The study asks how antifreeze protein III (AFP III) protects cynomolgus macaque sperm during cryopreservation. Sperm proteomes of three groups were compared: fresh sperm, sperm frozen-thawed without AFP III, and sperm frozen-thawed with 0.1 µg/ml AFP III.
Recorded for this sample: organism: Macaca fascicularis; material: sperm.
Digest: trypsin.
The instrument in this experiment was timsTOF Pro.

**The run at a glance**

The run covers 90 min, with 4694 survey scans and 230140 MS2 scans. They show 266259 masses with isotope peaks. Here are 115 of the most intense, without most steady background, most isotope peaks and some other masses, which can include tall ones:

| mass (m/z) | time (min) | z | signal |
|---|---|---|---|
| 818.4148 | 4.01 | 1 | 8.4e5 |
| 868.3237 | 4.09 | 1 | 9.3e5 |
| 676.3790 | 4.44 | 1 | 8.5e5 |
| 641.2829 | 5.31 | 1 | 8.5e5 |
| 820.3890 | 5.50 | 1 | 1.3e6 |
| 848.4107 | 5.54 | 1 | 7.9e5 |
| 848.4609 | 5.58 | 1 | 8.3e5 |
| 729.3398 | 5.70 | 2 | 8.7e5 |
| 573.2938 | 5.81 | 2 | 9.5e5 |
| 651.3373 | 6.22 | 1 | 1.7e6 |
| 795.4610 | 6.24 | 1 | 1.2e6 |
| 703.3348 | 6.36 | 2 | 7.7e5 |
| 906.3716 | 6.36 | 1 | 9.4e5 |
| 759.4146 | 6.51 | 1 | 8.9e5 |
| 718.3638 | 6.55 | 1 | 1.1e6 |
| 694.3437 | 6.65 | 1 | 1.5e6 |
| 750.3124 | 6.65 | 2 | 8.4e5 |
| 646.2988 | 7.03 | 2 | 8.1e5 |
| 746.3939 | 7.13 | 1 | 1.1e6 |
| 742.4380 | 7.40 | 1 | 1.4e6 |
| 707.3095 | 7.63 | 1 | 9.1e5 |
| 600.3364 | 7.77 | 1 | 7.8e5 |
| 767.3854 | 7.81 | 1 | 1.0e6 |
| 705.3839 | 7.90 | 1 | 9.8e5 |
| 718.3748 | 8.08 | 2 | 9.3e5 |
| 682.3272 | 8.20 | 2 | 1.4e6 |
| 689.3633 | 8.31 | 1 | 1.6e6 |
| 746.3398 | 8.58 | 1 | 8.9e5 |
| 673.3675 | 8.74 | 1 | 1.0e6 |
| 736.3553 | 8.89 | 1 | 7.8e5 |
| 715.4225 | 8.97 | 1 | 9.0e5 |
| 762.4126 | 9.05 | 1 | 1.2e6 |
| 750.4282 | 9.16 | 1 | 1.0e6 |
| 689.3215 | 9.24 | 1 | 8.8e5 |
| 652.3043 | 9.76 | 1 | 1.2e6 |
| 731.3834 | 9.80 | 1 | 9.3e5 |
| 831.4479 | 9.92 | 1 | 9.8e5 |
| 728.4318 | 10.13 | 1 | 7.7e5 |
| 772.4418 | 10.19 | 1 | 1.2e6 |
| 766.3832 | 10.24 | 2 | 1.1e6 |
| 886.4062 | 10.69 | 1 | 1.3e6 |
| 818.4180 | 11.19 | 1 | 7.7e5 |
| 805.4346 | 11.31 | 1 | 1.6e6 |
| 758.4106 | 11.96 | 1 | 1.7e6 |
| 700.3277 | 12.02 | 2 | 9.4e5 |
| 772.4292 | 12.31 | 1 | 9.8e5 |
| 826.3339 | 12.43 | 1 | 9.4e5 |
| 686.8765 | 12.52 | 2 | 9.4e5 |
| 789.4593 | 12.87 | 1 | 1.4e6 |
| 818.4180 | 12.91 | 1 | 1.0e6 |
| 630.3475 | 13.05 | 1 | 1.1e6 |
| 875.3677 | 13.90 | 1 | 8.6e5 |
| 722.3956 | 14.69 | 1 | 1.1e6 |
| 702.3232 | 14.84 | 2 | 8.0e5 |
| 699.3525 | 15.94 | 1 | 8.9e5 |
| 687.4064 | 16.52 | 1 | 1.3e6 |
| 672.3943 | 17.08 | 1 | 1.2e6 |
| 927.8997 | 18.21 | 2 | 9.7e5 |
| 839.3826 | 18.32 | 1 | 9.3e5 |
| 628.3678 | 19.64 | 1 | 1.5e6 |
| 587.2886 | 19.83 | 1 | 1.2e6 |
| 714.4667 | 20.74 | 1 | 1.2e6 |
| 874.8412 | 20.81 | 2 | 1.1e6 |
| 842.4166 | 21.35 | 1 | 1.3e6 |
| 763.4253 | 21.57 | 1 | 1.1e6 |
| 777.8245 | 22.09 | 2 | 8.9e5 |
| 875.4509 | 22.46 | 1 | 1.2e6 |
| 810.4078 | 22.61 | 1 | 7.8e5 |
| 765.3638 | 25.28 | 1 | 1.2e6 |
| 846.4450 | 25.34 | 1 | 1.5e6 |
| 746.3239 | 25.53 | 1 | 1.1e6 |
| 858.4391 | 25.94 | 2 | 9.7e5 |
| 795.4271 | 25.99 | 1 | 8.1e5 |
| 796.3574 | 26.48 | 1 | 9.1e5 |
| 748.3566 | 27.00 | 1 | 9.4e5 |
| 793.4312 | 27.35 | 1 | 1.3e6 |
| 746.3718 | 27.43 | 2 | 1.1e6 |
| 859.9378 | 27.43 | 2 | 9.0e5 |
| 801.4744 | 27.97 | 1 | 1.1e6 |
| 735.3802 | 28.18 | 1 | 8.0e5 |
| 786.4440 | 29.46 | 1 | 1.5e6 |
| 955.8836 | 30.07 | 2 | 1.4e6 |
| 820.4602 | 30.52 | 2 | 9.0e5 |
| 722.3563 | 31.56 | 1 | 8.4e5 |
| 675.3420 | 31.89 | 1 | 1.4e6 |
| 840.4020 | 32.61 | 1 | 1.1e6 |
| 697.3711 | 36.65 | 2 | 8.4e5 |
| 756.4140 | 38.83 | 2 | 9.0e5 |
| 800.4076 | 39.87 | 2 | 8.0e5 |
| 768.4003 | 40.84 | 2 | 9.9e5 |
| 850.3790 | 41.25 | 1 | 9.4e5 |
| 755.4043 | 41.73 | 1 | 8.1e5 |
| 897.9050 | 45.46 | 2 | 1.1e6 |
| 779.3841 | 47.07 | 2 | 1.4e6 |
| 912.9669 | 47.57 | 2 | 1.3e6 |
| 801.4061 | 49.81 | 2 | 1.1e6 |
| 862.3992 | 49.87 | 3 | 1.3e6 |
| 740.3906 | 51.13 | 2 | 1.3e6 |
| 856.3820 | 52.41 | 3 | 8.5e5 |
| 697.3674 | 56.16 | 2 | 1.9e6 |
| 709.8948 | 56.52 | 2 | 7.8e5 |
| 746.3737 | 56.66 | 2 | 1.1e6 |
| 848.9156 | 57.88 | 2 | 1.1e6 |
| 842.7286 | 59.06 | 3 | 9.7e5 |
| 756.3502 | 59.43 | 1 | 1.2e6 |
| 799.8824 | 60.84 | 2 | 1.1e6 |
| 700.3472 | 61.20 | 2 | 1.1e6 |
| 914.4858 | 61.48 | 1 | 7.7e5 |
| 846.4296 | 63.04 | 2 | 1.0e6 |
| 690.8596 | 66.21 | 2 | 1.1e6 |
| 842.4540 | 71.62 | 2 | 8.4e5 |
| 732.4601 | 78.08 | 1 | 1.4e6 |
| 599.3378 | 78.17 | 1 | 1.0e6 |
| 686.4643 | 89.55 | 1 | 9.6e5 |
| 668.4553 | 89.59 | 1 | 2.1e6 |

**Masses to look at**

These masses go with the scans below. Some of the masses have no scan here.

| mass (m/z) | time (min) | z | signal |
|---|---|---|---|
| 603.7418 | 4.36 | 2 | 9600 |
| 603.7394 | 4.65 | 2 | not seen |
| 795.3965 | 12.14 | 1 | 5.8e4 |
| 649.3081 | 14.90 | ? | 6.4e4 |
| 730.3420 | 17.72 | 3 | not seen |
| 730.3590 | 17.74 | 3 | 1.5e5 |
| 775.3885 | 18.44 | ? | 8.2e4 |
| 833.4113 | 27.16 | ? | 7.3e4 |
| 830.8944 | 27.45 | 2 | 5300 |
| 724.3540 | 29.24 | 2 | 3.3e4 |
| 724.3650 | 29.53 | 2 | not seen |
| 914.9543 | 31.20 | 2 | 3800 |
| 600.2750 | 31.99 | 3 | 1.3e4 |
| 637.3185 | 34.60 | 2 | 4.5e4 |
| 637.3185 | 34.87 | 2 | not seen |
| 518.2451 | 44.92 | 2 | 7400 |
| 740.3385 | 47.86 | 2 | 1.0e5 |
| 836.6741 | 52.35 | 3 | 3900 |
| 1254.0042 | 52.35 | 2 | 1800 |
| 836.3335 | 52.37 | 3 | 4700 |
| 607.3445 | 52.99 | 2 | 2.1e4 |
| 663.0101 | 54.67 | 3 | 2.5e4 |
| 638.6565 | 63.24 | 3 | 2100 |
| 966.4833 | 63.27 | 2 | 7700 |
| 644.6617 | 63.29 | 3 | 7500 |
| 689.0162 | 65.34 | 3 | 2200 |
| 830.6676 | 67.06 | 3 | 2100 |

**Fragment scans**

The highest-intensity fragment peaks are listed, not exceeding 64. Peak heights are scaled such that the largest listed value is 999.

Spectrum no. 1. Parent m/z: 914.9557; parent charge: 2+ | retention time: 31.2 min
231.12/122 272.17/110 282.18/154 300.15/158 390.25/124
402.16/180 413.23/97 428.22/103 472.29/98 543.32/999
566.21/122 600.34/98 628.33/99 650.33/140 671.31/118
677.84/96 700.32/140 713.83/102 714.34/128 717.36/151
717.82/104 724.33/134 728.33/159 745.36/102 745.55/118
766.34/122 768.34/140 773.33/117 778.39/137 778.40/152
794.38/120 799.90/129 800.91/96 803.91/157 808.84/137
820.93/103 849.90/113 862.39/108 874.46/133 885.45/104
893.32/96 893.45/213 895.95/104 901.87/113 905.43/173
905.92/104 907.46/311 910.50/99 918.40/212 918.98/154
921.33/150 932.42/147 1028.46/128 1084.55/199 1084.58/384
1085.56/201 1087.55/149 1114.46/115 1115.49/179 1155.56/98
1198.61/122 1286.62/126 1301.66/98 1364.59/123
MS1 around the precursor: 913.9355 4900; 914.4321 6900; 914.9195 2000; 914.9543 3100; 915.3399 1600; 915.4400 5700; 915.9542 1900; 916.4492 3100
Peptide: VMLGETNPADSK[+43.0058]PGTIR
Probability: 30%
Lower-ranked matches: none found
Annotated peaks:
* 231.12 = b2
* 300.15 = internal-LGE
* 402.16 = internal-GETN
* 543.32 = y5
* 650.33 = y12^2
* 717.36 = a7
* 728.33 = b7-NH3
* 745.36 = b7
* 799.90 = y15^2
* 1028.46 = b10
* 1084.58 = y10
* 1115.49 = b11
* 1198.61 = y11
* 1286.62 = b12

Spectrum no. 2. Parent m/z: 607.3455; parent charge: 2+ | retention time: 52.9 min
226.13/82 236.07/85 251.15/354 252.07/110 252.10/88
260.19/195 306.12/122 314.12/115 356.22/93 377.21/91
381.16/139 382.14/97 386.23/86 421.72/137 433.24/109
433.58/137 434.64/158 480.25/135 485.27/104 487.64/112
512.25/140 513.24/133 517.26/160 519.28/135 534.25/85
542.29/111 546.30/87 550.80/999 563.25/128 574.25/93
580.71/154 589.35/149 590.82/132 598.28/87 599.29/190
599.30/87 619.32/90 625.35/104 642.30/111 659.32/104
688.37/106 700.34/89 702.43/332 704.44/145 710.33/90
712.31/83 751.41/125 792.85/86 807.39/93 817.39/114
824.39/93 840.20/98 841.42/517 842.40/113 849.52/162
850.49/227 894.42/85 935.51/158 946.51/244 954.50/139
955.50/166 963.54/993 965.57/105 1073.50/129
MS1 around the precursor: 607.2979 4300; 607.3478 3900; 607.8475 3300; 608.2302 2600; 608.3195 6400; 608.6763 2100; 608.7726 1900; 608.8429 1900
Peptide: IHNFLSELLK
Probability: 99%
Lower-ranked matches: none found
Annotated peaks:
* 251.15 = b2
* 260.19 = y2
* 356.22 = internal-ELL
* 512.25 = b4
* 542.29 = y9-NH3^2
* 550.80 = y9^2
* 589.35 = y5
* 625.35 = b5
* 702.43 = y6
* 824.39 = b7-NH3
* 841.42 = b7
* 849.52 = y7
* 946.51 = y8-NH3
* 954.50 = b8
* 955.50 = b8 M+1
* 963.54 = y8

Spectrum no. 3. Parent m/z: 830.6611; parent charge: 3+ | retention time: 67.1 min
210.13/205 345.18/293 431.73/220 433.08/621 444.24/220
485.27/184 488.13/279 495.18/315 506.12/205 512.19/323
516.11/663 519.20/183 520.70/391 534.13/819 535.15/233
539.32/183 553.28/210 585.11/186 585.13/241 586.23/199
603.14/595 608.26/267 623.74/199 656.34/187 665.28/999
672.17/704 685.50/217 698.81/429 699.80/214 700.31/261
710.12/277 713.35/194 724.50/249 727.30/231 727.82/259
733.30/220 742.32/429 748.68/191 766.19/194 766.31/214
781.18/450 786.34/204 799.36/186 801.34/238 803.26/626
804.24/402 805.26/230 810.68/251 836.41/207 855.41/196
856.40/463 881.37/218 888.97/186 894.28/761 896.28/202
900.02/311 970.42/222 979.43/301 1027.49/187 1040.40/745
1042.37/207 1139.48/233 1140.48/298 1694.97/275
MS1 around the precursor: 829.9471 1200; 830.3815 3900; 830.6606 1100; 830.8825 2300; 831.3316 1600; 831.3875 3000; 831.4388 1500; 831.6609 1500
Peptide: C[+39.9949]C[+57.0215]ETSC[+57.0215]ILSLGSVC[+57.0215]NTGLC[+57.0215]C[+57.0215]R
Probability: 75%
Lower-ranked matches: none found
Annotated peaks:
* 345.18 = internal-SLGS
* 433.08 = b3
* 495.18 = y3
* 512.19 = y8-NH3^2
* 516.11 = b4-H2O
* 520.70 = y8^2
* 534.13 = b4
* 603.14 = b5-H2O
* 608.26 = y4
* 665.28 = y5
* 698.81 = y12^2
* 733.30 = y13-H2O^2
* 742.32 = y13^2
* 781.18 = b6
* 855.41 = y15^2
* 894.28 = b7
* 970.42 = y17-NH3^2
* 1040.40 = y8
* 1139.48 = y9
* 1140.48 = y9 M+1

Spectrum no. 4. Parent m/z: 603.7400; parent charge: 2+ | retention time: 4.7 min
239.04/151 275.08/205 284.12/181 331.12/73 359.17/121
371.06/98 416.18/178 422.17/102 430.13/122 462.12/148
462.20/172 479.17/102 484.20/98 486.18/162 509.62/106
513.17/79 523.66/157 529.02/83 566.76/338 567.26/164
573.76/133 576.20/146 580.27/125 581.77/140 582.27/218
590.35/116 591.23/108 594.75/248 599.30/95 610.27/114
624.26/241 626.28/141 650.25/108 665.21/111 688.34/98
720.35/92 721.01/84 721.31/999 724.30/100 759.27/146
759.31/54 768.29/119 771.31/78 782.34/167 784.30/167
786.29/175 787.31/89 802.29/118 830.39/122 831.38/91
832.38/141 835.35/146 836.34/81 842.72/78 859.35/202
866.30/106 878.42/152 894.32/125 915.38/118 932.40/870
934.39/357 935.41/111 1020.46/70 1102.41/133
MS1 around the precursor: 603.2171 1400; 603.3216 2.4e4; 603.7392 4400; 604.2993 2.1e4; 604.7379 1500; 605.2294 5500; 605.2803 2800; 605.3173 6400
Peptide: NC[+57.0215]PNPTTDC[+57.0215]K
Probability: 99%
Lower-ranked matches: none found
Annotated peaks:
* 275.08 = b2
* 422.17 = y3
* 486.18 = b4
* 594.75 = prec-H2O^2
* 624.26 = y5
* 626.28 = internal-PNPTTD
* 721.31 = y6
* 768.29 = b7-NH3
* 835.35 = y7
* 915.38 = y8-NH3
* 932.40 = y8

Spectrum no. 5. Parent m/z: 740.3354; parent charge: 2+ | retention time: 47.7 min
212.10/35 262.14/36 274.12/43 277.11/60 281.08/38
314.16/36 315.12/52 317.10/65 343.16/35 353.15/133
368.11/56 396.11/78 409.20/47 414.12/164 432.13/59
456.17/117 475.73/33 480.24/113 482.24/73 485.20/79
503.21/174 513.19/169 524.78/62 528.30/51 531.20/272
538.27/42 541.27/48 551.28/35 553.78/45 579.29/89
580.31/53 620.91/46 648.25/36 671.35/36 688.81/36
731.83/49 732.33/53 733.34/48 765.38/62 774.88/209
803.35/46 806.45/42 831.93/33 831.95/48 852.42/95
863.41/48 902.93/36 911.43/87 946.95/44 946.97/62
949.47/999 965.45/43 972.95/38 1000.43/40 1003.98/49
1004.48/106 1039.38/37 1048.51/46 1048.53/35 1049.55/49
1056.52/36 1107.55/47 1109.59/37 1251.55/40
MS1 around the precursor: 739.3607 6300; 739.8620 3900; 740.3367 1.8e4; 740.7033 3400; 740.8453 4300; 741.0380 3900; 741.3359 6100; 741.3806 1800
Peptide: GDGSDVPSWVAFDK
Probability: 90%
Lower-ranked matches: none found
Annotated peaks:
* 262.14 = y2
* 317.10 = b4
* 409.20 = y3
* 414.12 = b5-H2O
* 432.13 = b5
* 480.24 = y4
* 503.21 = a6
* 513.19 = b6-H2O
* 524.78 = y9^2
* 531.20 = b6
* 541.27 = internal-PSWVA
* 731.83 = prec-NH3^2
* 732.33 = prec-NH3^2 M+1
* 765.38 = y6
* 852.42 = y7
* 949.47 = y8
* 1000.43 = b10
* 1048.53 = y9

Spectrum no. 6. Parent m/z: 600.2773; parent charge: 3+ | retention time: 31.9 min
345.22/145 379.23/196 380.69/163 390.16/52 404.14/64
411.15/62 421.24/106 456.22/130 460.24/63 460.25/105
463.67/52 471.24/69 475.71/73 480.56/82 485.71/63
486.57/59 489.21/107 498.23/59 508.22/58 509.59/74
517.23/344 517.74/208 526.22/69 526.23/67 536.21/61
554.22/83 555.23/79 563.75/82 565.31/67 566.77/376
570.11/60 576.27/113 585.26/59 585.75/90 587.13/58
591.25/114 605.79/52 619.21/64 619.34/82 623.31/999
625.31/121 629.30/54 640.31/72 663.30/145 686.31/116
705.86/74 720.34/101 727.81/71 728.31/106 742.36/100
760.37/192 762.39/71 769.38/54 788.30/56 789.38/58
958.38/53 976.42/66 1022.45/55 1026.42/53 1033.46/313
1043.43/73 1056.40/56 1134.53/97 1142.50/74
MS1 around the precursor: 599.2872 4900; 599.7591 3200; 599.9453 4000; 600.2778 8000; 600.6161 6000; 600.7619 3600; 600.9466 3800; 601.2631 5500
Peptide: IMDPN[-17.0265]IVGSEHYDVAR
Probability: 70%
Lower-ranked matches: none found
Annotated peaks:
* 345.22 = y3
* 380.69 = y6^2
* 460.25 = y4
* 508.22 = y9-H2O^2
* 517.23 = y9^2
* 536.21 = b5-H2O
* 554.22 = b5
* 566.77 = y10^2
* 623.31 = y5
* 663.30 = y12-NH3^2
* 720.34 = y13^2
* 727.81 = b13^2
* 728.31 = b13^2 M+1
* 742.36 = y6-H2O
* 760.37 = y6
* 1022.45 = b10-NH3
* 1033.46 = y9

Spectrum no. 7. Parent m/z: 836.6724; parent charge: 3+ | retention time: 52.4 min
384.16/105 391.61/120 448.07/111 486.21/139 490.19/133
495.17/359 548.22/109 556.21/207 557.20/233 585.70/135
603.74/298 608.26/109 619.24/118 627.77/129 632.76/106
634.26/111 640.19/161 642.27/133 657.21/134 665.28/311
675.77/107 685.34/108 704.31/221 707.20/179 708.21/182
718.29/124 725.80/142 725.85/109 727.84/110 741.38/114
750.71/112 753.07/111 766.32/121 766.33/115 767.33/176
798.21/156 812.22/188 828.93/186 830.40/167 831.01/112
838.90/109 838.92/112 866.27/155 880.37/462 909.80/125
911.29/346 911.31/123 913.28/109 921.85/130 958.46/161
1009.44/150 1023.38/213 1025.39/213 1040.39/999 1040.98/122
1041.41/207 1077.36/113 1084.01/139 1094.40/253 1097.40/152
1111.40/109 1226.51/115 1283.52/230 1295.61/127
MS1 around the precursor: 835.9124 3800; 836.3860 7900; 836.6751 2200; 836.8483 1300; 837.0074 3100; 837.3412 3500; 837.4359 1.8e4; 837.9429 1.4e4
Peptide: C[+57.0215]C[+57.0215]ETSC[+57.0215]ILSLGSVC[+57.0215]NTGLC[+57.0215]C[+57.0215]R as its M+1 isotope
Probability: 99%
Lower-ranked matches: none found
Annotated peaks:
* 495.17 = y3
* 608.26 = y4
* 642.27 = y11^2
* 665.28 = y5
* 766.33 = y6
* 767.33 = y6 M+1
* 798.21 = b6
* 880.37 = y7
* 911.31 = b7
* 1023.38 = y8-NH3
* 1040.39 = y8
* 1111.40 = b9
* 1226.51 = y10
* 1283.52 = y11

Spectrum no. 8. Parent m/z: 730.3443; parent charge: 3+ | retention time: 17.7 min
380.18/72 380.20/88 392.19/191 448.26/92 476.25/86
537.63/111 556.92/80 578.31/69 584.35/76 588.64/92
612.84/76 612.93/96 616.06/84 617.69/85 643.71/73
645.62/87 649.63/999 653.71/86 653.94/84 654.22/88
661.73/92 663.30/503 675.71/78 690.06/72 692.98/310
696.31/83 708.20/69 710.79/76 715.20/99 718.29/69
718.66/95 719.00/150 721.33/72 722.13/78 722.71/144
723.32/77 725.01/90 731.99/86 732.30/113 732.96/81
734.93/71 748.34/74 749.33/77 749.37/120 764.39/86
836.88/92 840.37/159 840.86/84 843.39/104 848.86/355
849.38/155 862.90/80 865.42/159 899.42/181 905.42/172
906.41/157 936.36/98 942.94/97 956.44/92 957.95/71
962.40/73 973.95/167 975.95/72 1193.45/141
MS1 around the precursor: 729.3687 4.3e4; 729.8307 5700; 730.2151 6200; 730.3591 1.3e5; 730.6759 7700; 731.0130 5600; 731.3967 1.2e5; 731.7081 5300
Peptide: IEHIQQDYREEQDLNMK
Probability: 85%
Lower-ranked matches: none found
Annotated peaks:
* 380.20 = b3
* 392.19 = y3
* 649.63 = y15^3
* 663.30 = y10^2
* 721.33 = b11^2
* 840.37 = y13-NH3^2
* 848.86 = y13^2
* 899.42 = b14^2
* 905.42 = y14^2
* 956.44 = b15^2
* 973.95 = y15^2

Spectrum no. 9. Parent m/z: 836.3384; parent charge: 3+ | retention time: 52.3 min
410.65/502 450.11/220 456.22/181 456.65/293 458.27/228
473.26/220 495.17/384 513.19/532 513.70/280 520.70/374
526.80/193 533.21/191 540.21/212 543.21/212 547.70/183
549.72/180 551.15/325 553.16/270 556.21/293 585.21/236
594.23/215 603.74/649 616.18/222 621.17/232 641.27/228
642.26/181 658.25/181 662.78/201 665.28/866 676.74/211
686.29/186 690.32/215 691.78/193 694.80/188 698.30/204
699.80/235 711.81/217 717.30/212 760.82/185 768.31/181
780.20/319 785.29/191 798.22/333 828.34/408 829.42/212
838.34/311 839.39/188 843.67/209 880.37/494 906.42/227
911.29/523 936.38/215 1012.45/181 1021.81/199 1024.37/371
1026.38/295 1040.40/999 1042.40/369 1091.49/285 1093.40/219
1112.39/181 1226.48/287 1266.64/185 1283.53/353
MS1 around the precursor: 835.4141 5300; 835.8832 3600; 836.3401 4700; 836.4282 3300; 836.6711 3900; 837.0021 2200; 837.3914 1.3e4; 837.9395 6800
Peptide: C[+57.0215]C[+57.0215]ETSC[+57.0215]ILSLGSVC[+57.0215]NTGLC[+57.0215]C[+57.0215]R
Probability: 99%
Lower-ranked matches: none found
Annotated peaks:
* 450.11 = b3
* 495.17 = y3
* 520.70 = y8^2
* 551.15 = b4
* 642.26 = y11^2
* 665.28 = y5
* 780.20 = b6-H2O
* 798.22 = b6
* 880.37 = y7
* 911.29 = b7
* 1024.37 = b8
* 1040.40 = y8
* 1093.40 = b9-H2O
* 1226.48 = y10
* 1283.53 = y11

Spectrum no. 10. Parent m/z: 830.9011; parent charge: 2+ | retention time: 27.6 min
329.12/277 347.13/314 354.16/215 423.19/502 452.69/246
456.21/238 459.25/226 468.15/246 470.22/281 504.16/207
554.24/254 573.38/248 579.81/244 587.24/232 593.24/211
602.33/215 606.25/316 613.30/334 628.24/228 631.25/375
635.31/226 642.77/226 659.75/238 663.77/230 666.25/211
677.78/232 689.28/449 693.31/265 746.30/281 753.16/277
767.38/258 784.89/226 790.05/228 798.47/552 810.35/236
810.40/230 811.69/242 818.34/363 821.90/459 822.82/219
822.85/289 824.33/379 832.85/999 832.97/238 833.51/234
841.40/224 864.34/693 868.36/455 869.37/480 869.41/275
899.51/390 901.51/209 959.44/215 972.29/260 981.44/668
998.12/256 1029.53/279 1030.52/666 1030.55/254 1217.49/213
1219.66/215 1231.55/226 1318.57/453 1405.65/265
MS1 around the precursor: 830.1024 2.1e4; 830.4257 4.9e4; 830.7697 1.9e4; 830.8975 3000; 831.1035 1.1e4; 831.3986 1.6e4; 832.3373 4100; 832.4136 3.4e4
Peptide: EEEDKMTPEQLAIK
Probability: 70%
Lower-ranked matches: none found
Annotated peaks:
* 631.25 = b5
* 798.47 = y7
* 821.90 = prec-H2O^2
* 899.51 = y8
* 1030.55 = y9
* 1217.49 = b10

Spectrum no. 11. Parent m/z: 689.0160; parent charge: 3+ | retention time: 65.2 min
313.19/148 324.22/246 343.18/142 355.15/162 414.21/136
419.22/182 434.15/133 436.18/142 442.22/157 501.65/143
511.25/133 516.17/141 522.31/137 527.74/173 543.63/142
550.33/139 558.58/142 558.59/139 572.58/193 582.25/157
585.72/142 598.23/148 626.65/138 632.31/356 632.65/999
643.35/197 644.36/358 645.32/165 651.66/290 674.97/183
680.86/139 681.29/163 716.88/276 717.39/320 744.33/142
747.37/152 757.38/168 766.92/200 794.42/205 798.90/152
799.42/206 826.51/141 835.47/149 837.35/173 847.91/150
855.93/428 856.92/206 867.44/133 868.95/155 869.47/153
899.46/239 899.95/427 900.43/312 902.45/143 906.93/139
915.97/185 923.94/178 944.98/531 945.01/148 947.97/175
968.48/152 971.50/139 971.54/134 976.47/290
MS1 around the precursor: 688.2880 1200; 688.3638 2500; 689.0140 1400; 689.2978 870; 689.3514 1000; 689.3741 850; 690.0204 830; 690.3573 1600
Peptide: LGPSDYFGEIALLM[+15.9949]NRPR
Probability: 90%
Lower-ranked matches: none found
Annotated peaks:
* 550.33 = y9^2
* 643.35 = y11^2
* 716.88 = y12^2
* 717.39 = y12^2 M+1
* 855.93 = y14^2
* 867.44 = y15-CH4SO^2
* 899.46 = y15^2
* 915.97 = y16-CH4SO^2
* 947.97 = y16^2
* 976.47 = y17^2

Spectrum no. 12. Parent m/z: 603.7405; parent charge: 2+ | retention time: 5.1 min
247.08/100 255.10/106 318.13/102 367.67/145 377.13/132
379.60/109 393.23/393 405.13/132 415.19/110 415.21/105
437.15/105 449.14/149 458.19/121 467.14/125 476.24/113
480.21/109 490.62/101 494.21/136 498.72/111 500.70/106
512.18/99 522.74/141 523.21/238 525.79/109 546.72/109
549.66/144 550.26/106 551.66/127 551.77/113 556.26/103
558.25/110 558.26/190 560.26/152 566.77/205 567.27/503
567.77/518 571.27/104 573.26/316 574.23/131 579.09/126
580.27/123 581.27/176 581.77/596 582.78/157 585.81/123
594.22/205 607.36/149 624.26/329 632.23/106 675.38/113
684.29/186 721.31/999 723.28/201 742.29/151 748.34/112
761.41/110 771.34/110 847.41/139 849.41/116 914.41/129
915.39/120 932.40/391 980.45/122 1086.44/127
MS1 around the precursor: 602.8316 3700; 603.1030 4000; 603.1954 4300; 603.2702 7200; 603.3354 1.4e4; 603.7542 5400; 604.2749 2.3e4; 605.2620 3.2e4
The same precursor as scan 4 and at about the same time. Recurring here: scan 4's y5, y6 and y8.
Peptide: NC[+57.0215]PNPTTDC[+57.0215]K
Probability: 99%
Lower-ranked matches: none found
Annotated peaks:
* 247.08 = a2
* 318.13 = internal-TTD
* 405.13 = y3-NH3
* 458.19 = y8-NH3^2
* 523.21 = y4
* 546.72 = y9^2
* 624.26 = y5
* 721.31 = y6
* 915.39 = y8-NH3
* 932.40 = y8

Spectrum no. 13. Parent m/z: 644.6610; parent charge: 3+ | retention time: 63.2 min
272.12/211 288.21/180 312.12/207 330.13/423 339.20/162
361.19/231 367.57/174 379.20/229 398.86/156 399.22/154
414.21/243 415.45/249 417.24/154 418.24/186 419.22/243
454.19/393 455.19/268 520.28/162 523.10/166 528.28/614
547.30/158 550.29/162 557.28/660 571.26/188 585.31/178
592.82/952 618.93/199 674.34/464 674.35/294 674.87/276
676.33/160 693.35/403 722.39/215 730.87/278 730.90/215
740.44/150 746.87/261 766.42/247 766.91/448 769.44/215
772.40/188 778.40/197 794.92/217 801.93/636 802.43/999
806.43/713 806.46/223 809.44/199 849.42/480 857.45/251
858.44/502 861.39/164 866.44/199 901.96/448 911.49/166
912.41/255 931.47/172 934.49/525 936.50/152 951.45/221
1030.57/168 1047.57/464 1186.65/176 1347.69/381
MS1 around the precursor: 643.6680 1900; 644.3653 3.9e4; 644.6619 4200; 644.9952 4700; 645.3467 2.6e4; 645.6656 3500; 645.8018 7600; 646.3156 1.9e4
Peptide: EAEAAIYHLQLFEELR
Probability: 99%
Lower-ranked matches: none found
Annotated peaks:
* 272.12 = internal-AEA
* 288.21 = y2
* 312.12 = b3-H2O
* 330.13 = b3
* 379.20 = internal-HLQ
* 417.24 = y3
* 419.22 = internal-AAIY
* 454.19 = b5-H2O
* 528.28 = y4-H2O
* 592.82 = y9^2
* 674.35 = y10^2
* 676.33 = y5-NH3
* 693.35 = y5
* 722.39 = y11-NH3^2
* 730.90 = y11^2
* 766.42 = y12^2
* 801.93 = y13^2
* 802.43 = y13^2 M+1
* 806.43 = y6
* 857.45 = y14-H2O^2
* 866.44 = y14^2
* 901.96 = y15^2
* 934.49 = y7
* 1030.57 = y8-NH3
* 1047.57 = y8
* 1347.69 = y10

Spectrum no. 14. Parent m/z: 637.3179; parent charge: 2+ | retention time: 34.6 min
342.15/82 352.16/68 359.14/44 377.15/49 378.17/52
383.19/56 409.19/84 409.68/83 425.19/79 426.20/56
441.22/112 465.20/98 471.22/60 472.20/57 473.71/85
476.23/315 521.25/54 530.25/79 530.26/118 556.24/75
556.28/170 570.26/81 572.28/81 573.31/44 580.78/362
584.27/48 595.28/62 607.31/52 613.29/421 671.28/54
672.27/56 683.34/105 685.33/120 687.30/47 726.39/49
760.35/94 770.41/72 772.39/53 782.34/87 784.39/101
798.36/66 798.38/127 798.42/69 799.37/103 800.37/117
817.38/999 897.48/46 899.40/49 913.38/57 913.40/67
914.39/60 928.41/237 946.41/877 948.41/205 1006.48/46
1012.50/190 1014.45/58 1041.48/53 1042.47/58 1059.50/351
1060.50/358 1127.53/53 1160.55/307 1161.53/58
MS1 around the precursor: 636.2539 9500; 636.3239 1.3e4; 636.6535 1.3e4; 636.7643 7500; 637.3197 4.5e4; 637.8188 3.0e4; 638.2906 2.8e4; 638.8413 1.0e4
Peptide: ITIEGFHVDDK
Probability: 99%
Lower-ranked matches: none found
Annotated peaks:
* 342.15 = internal-GFH
* 409.19 = y7^2
* 441.22 = internal-GFHV
* 465.20 = y8-NH3^2
* 473.71 = y8^2
* 476.23 = y4
* 521.25 = y9-H2O^2
* 530.26 = y9^2
* 580.78 = y10^2
* 595.28 = y5-H2O
* 613.29 = y5
* 760.35 = y6
* 770.41 = a7
* 798.42 = b7
* 799.37 = y7-H2O
* 817.38 = y7
* 897.48 = b8
* 928.41 = y8-H2O
* 946.41 = y8
* 1012.50 = b9
* 1041.48 = y9-H2O
* 1042.47 = y9-NH3
* 1059.50 = y9
* 1060.50 = y9 M+1
* 1127.53 = b10
* 1160.55 = y10

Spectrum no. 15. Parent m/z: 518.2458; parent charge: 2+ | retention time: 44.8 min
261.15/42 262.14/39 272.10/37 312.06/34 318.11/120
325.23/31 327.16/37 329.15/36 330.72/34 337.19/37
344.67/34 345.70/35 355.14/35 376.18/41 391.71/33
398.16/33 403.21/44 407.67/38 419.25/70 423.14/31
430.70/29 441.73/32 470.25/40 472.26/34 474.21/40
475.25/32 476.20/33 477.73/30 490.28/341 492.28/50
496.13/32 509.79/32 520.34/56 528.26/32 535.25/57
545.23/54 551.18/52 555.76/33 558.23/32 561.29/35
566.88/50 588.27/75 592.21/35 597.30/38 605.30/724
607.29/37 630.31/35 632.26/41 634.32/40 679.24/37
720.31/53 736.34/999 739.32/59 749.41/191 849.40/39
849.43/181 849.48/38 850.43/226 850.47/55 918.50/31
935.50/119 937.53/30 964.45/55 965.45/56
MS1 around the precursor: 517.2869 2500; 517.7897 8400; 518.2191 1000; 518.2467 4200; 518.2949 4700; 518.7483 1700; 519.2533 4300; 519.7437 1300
Peptide: no peptide assigned

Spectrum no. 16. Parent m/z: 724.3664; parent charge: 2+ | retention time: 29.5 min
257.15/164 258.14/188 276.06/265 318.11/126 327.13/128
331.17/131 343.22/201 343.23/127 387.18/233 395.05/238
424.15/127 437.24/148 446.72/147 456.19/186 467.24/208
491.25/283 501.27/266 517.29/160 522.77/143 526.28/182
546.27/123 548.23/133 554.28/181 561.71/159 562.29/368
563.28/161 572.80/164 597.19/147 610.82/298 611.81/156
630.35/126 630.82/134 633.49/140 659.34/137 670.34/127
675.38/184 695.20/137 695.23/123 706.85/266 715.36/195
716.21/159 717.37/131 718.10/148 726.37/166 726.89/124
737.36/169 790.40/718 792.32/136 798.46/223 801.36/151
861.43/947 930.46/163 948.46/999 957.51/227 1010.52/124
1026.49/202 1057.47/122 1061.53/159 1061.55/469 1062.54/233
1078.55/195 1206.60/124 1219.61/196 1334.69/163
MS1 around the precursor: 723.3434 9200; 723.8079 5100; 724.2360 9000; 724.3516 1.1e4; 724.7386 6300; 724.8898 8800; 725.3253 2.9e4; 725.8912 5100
Peptide: LDGTLSADLASTQR
Probability: 99%
Lower-ranked matches: none found
Annotated peaks:
* 258.14 = a3
* 387.18 = b4
* 491.25 = y4
* 562.29 = y5
* 572.80 = y11-H2O^2
* 675.38 = y6
* 715.36 = prec-H2O^2
* 790.40 = y7
* 861.43 = y8
* 930.46 = y9-H2O
* 948.46 = y9
* 1026.49 = b11-H2O
* 1061.55 = y10
* 1219.61 = y12

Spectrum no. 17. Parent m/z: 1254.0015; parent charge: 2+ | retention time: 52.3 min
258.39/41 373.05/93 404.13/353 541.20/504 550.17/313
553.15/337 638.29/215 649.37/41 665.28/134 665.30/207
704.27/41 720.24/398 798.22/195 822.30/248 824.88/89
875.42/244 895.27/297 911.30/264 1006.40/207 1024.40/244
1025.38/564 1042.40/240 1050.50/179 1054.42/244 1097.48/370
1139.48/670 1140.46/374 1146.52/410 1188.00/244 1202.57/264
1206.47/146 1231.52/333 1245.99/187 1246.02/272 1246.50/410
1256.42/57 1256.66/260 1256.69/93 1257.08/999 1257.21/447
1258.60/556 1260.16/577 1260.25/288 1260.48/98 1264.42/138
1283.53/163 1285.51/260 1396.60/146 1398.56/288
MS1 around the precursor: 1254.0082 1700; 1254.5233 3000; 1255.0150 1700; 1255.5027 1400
Same neutral mass as scan 9, at another charge and at about the same time. Recurring here: that scan's b6, b7, y5 and y11.
Peptide: C[+57.0215]C[+57.0215]ETSC[+57.0215]ILSLGSVC[+57.0215]NTGLC[+57.0215]C[+57.0215]R
Probability: 90%
Lower-ranked matches: none found
Annotated peaks:
* 665.28 = y5
* 798.22 = b6
* 911.30 = b7
* 1006.40 = b8-H2O
* 1024.40 = b8
* 1139.48 = y9
* 1206.47 = b10-H2O
* 1283.53 = y11
* 1396.60 = y12

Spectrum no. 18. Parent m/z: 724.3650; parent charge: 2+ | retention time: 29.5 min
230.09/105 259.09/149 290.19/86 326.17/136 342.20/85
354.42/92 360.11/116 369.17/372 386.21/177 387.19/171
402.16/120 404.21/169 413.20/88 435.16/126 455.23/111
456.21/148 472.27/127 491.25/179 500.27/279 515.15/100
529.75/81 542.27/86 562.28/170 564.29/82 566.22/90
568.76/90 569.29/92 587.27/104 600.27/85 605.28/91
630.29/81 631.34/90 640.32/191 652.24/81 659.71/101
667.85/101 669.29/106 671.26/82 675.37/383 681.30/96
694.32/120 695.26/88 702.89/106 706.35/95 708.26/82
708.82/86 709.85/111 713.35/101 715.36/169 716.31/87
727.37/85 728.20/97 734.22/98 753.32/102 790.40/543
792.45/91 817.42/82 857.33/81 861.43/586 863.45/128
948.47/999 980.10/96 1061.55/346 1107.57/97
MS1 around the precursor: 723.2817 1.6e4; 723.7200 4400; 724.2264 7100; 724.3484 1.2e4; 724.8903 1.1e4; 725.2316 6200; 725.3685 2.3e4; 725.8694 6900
Same precursor as scan 16 and at about the same time. Recurring here: that scan's b4, y4, y5, y6, y7, y8, y9 and y10.
Peptide: LDGTLSADLASTQR
Probability: 90%
Lower-ranked matches: none found
Annotated peaks:
* 369.17 = b4-H2O
* 386.21 = y3-H2O
* 387.19 = b4
* 472.27 = a5
* 491.25 = y4
* 500.27 = b5
* 562.28 = y5
* 569.29 = b6-H2O
* 640.32 = b7-H2O
* 675.37 = y6
* 715.36 = prec-H2O^2
* 790.40 = y7
* 861.43 = y8
* 948.47 = y9
* 1061.55 = y10

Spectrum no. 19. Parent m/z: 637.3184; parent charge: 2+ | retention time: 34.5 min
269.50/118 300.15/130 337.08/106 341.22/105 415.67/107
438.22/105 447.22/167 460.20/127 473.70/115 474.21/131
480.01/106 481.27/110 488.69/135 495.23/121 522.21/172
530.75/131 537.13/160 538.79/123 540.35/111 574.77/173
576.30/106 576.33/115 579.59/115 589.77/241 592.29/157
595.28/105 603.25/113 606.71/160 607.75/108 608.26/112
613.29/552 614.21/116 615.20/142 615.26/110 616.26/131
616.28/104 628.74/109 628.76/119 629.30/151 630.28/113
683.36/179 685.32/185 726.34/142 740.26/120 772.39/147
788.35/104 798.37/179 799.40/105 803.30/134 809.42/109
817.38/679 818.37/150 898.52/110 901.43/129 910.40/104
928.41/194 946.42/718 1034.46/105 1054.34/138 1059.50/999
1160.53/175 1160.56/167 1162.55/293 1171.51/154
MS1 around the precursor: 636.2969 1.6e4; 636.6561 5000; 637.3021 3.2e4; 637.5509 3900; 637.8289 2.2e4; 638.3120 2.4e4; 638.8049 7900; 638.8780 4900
The same precursor as scan 14 and at about the same time. Shared peaks include that scan's y5, y7, y8, y9 and y10.
Peptide: ITIEGFHVDDK
Probability: 99%
Lower-ranked matches: none found
Annotated peaks:
* 300.15 = internal-IEG
* 595.28 = y5-H2O
* 613.29 = y5
* 817.38 = y7
* 928.41 = y8-H2O
* 946.42 = y8
* 1059.50 = y9
* 1160.56 = y10

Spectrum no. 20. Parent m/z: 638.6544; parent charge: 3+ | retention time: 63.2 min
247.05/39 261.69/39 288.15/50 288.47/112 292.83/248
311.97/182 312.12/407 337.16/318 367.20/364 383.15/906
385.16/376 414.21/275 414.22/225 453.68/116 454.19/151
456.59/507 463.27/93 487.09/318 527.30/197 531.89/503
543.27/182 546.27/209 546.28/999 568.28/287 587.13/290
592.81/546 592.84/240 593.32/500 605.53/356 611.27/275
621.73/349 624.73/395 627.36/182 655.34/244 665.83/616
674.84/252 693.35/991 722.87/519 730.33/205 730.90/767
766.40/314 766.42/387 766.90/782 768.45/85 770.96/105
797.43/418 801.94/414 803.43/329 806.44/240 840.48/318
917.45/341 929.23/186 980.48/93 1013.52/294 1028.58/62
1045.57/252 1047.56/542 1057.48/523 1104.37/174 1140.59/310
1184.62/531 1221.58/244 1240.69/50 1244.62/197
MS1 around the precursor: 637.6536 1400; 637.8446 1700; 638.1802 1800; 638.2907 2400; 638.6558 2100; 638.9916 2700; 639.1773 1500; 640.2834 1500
Against scan 13, this peptide measures about 18.02 Da lighter. The peaks in common include scan 13's y5, y6, y8, y9^2, y11^2, y12^2 and y13^2. Shifted by that mass: that scan's b3 to 312.12.
Peptide: [-18.0106]-EAEAAIYHLQLFEELR
Probability: 75%
Lower-ranked matches: none found
Annotated peaks:
* 312.12 = b3
* 383.15 = b4
* 454.19 = b5
* 527.30 = internal-IYHL
* 546.27 = b10-NH3^2
* 546.28 = y4
* 592.81 = y9^2
* 665.83 = y10-NH3^2
* 693.35 = y5
* 730.33 = b7
* 730.90 = y11^2
* 766.42 = y12^2
* 801.94 = y13^2
* 806.44 = y6
* 917.45 = y7-NH3
* 980.48 = b9
* 1047.56 = y8
* 1184.62 = y9

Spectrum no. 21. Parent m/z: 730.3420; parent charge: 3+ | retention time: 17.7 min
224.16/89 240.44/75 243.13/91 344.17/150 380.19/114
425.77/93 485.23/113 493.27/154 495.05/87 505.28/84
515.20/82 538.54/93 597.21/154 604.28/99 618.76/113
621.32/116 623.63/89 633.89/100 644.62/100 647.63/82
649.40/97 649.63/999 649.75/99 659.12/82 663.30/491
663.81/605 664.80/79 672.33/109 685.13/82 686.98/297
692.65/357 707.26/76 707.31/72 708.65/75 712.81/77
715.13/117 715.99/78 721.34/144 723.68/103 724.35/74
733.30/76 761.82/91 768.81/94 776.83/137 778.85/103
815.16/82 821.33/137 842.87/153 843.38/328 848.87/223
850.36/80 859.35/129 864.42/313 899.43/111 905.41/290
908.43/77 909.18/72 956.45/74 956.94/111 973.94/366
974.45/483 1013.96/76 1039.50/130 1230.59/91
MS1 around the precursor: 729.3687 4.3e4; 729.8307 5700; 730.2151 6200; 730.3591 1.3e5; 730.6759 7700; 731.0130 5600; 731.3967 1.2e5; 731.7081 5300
The same precursor as scan 8 and at about the same time. Recurring here: scan 8's b11^2, b14^2, b15^2, y10^2, y13^2, y14^2, y15^2 and y15^3.
Peptide: IEHIQQDYREEQDLNMK
Probability: 99%
Lower-ranked matches: none found
Annotated peaks:
* 243.13 = b2
* 380.19 = b3
* 485.23 = internal-IQQD
* 493.27 = b4
* 505.28 = y4
* 621.32 = b5
* 649.63 = y15^3
* 663.30 = y10^2
* 663.81 = y10^2 M+1
* 692.65 = y16^3
* 712.81 = b11-NH3^2
* 721.34 = b11^2
* 724.35 = prec-H2O^3
* 842.87 = b13^2
* 848.87 = y13^2
* 864.42 = b7
* 899.43 = b14^2
* 905.41 = y14^2
* 956.45 = b15^2
* 973.94 = y15^2

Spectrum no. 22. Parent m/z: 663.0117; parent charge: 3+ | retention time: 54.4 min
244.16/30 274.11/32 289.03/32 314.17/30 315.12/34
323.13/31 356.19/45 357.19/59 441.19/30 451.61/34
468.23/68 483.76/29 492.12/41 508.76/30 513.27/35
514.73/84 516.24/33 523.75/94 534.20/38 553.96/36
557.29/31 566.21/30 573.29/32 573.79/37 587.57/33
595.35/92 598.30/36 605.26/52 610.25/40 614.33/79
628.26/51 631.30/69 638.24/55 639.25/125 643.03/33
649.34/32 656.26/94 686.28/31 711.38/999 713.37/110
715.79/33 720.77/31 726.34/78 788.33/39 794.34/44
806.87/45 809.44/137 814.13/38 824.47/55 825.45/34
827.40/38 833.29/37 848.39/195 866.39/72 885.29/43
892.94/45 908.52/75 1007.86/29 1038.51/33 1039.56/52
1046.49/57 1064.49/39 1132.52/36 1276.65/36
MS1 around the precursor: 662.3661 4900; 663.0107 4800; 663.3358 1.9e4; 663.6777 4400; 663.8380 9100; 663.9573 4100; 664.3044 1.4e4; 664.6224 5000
Peptide: EPEHYPLPTVLPPLC[+57.0215]PK
Probability: 90%
Lower-ranked matches: none found
Annotated peaks:
* 244.16 = y2
* 356.19 = y6^2
* 523.75 = b9-H2O^2
* 573.29 = b10-H2O^2
* 573.79 = b10-H2O^2 M+1
* 614.33 = y5
* 628.26 = a5
* 638.24 = b5-H2O
* 656.26 = b5
* 711.38 = y6
* 824.47 = y7
* 848.39 = b7-H2O
* 866.39 = b7
* 1046.49 = b9-H2O
* 1064.49 = b9
* 1276.65 = b11
Probably co-isolated: LVRPEVDVMC[+57.0215]TAFHDNEETFLK, 4+, precursor 663.32. Ions: b5 595.35, b7 809.44, b8 908.52, y9 1132.52

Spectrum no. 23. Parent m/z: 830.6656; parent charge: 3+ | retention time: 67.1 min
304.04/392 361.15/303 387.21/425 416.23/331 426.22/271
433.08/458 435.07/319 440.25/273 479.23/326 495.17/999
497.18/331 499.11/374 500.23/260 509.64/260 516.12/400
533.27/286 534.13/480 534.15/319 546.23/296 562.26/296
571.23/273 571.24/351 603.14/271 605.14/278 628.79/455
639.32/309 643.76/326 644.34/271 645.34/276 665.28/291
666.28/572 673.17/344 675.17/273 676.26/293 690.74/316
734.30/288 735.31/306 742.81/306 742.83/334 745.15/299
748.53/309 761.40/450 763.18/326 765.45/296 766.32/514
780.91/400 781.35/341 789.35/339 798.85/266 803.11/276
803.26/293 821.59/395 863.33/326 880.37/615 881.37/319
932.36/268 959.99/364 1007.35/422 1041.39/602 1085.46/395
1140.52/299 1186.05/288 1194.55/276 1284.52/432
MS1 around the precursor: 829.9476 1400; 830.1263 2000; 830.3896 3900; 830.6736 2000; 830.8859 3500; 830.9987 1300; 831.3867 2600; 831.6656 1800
Peptide: C[+39.9949]C[+57.0215]ETSC[+57.0215]ILSLGSVC[+57.0215]NTGLC[+57.0215]C[+57.0215]R
Probability: 40%
Lower-ranked matches: none found
Annotated peaks:
* 304.04 = b2
* 361.15 = internal-SC[+57.0215]I
* 433.08 = b3
* 495.17 = y3
* 516.12 = b4-H2O
* 534.13 = b4
* 603.14 = b5-H2O
* 665.28 = y5
* 763.18 = b6-H2O
* 766.32 = y6
* 798.85 = y14^2
* 863.33 = y7-NH3
* 880.37 = y7
* 1007.35 = b8
* 1085.46 = y19-NH3^2

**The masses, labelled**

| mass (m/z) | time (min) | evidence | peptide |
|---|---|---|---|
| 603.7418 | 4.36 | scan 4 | NC[+57.0215]PNPTTDC[+57.0215]K |
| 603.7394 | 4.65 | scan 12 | NC[+57.0215]PNPTTDC[+57.0215]K |
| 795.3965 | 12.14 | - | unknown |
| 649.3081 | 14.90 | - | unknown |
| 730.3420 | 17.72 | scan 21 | IEHIQQDYREEQDLNMK |
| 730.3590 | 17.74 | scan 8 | IEHIQQDYREEQDLNMK |
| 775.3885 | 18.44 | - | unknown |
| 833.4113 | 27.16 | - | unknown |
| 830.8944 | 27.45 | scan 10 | EEEDKMTPEQLAIK (uncertain) |
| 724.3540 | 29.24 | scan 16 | LDGTLSADLASTQR |
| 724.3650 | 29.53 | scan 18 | LDGTLSADLASTQR |
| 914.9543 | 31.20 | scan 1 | VMLGETNPADSK[+43.0058]PGTIR (only a guess) |
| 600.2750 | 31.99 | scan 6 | IMDPN[-17.0265]IVGSEHYDVAR (uncertain) |
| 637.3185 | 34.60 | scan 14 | ITIEGFHVDDK |
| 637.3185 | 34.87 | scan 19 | ITIEGFHVDDK |
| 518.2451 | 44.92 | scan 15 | unknown |
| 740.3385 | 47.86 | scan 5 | GDGSDVPSWVAFDK |
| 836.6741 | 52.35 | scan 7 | C[+57.0215]C[+57.0215]ETSC[+57.0215]ILSLGSVC[+57.0215]NTGLC[+57.0215]C[+57.0215]R as its M+1 isotope |
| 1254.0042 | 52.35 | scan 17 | C[+57.0215]C[+57.0215]ETSC[+57.0215]ILSLGSVC[+57.0215]NTGLC[+57.0215]C[+57.0215]R |
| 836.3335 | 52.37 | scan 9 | C[+57.0215]C[+57.0215]ETSC[+57.0215]ILSLGSVC[+57.0215]NTGLC[+57.0215]C[+57.0215]R |
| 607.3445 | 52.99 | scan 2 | IHNFLSELLK |
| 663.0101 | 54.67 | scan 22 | EPEHYPLPTVLPPLC[+57.0215]PK |
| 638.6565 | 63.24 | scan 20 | [-18.0106]-EAEAAIYHLQLFEELR (uncertain) |
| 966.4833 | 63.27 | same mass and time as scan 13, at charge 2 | EAEAAIYHLQLFEELR |
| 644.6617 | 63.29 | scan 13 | EAEAAIYHLQLFEELR |
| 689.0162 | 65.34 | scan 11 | LGPSDYFGEIALLM[+15.9949]NRPR |
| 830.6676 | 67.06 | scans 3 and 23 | C[+39.9949]C[+57.0215]ETSC[+57.0215]ILSLGSVC[+57.0215]NTGLC[+57.0215]C[+57.0215]R (uncertain) |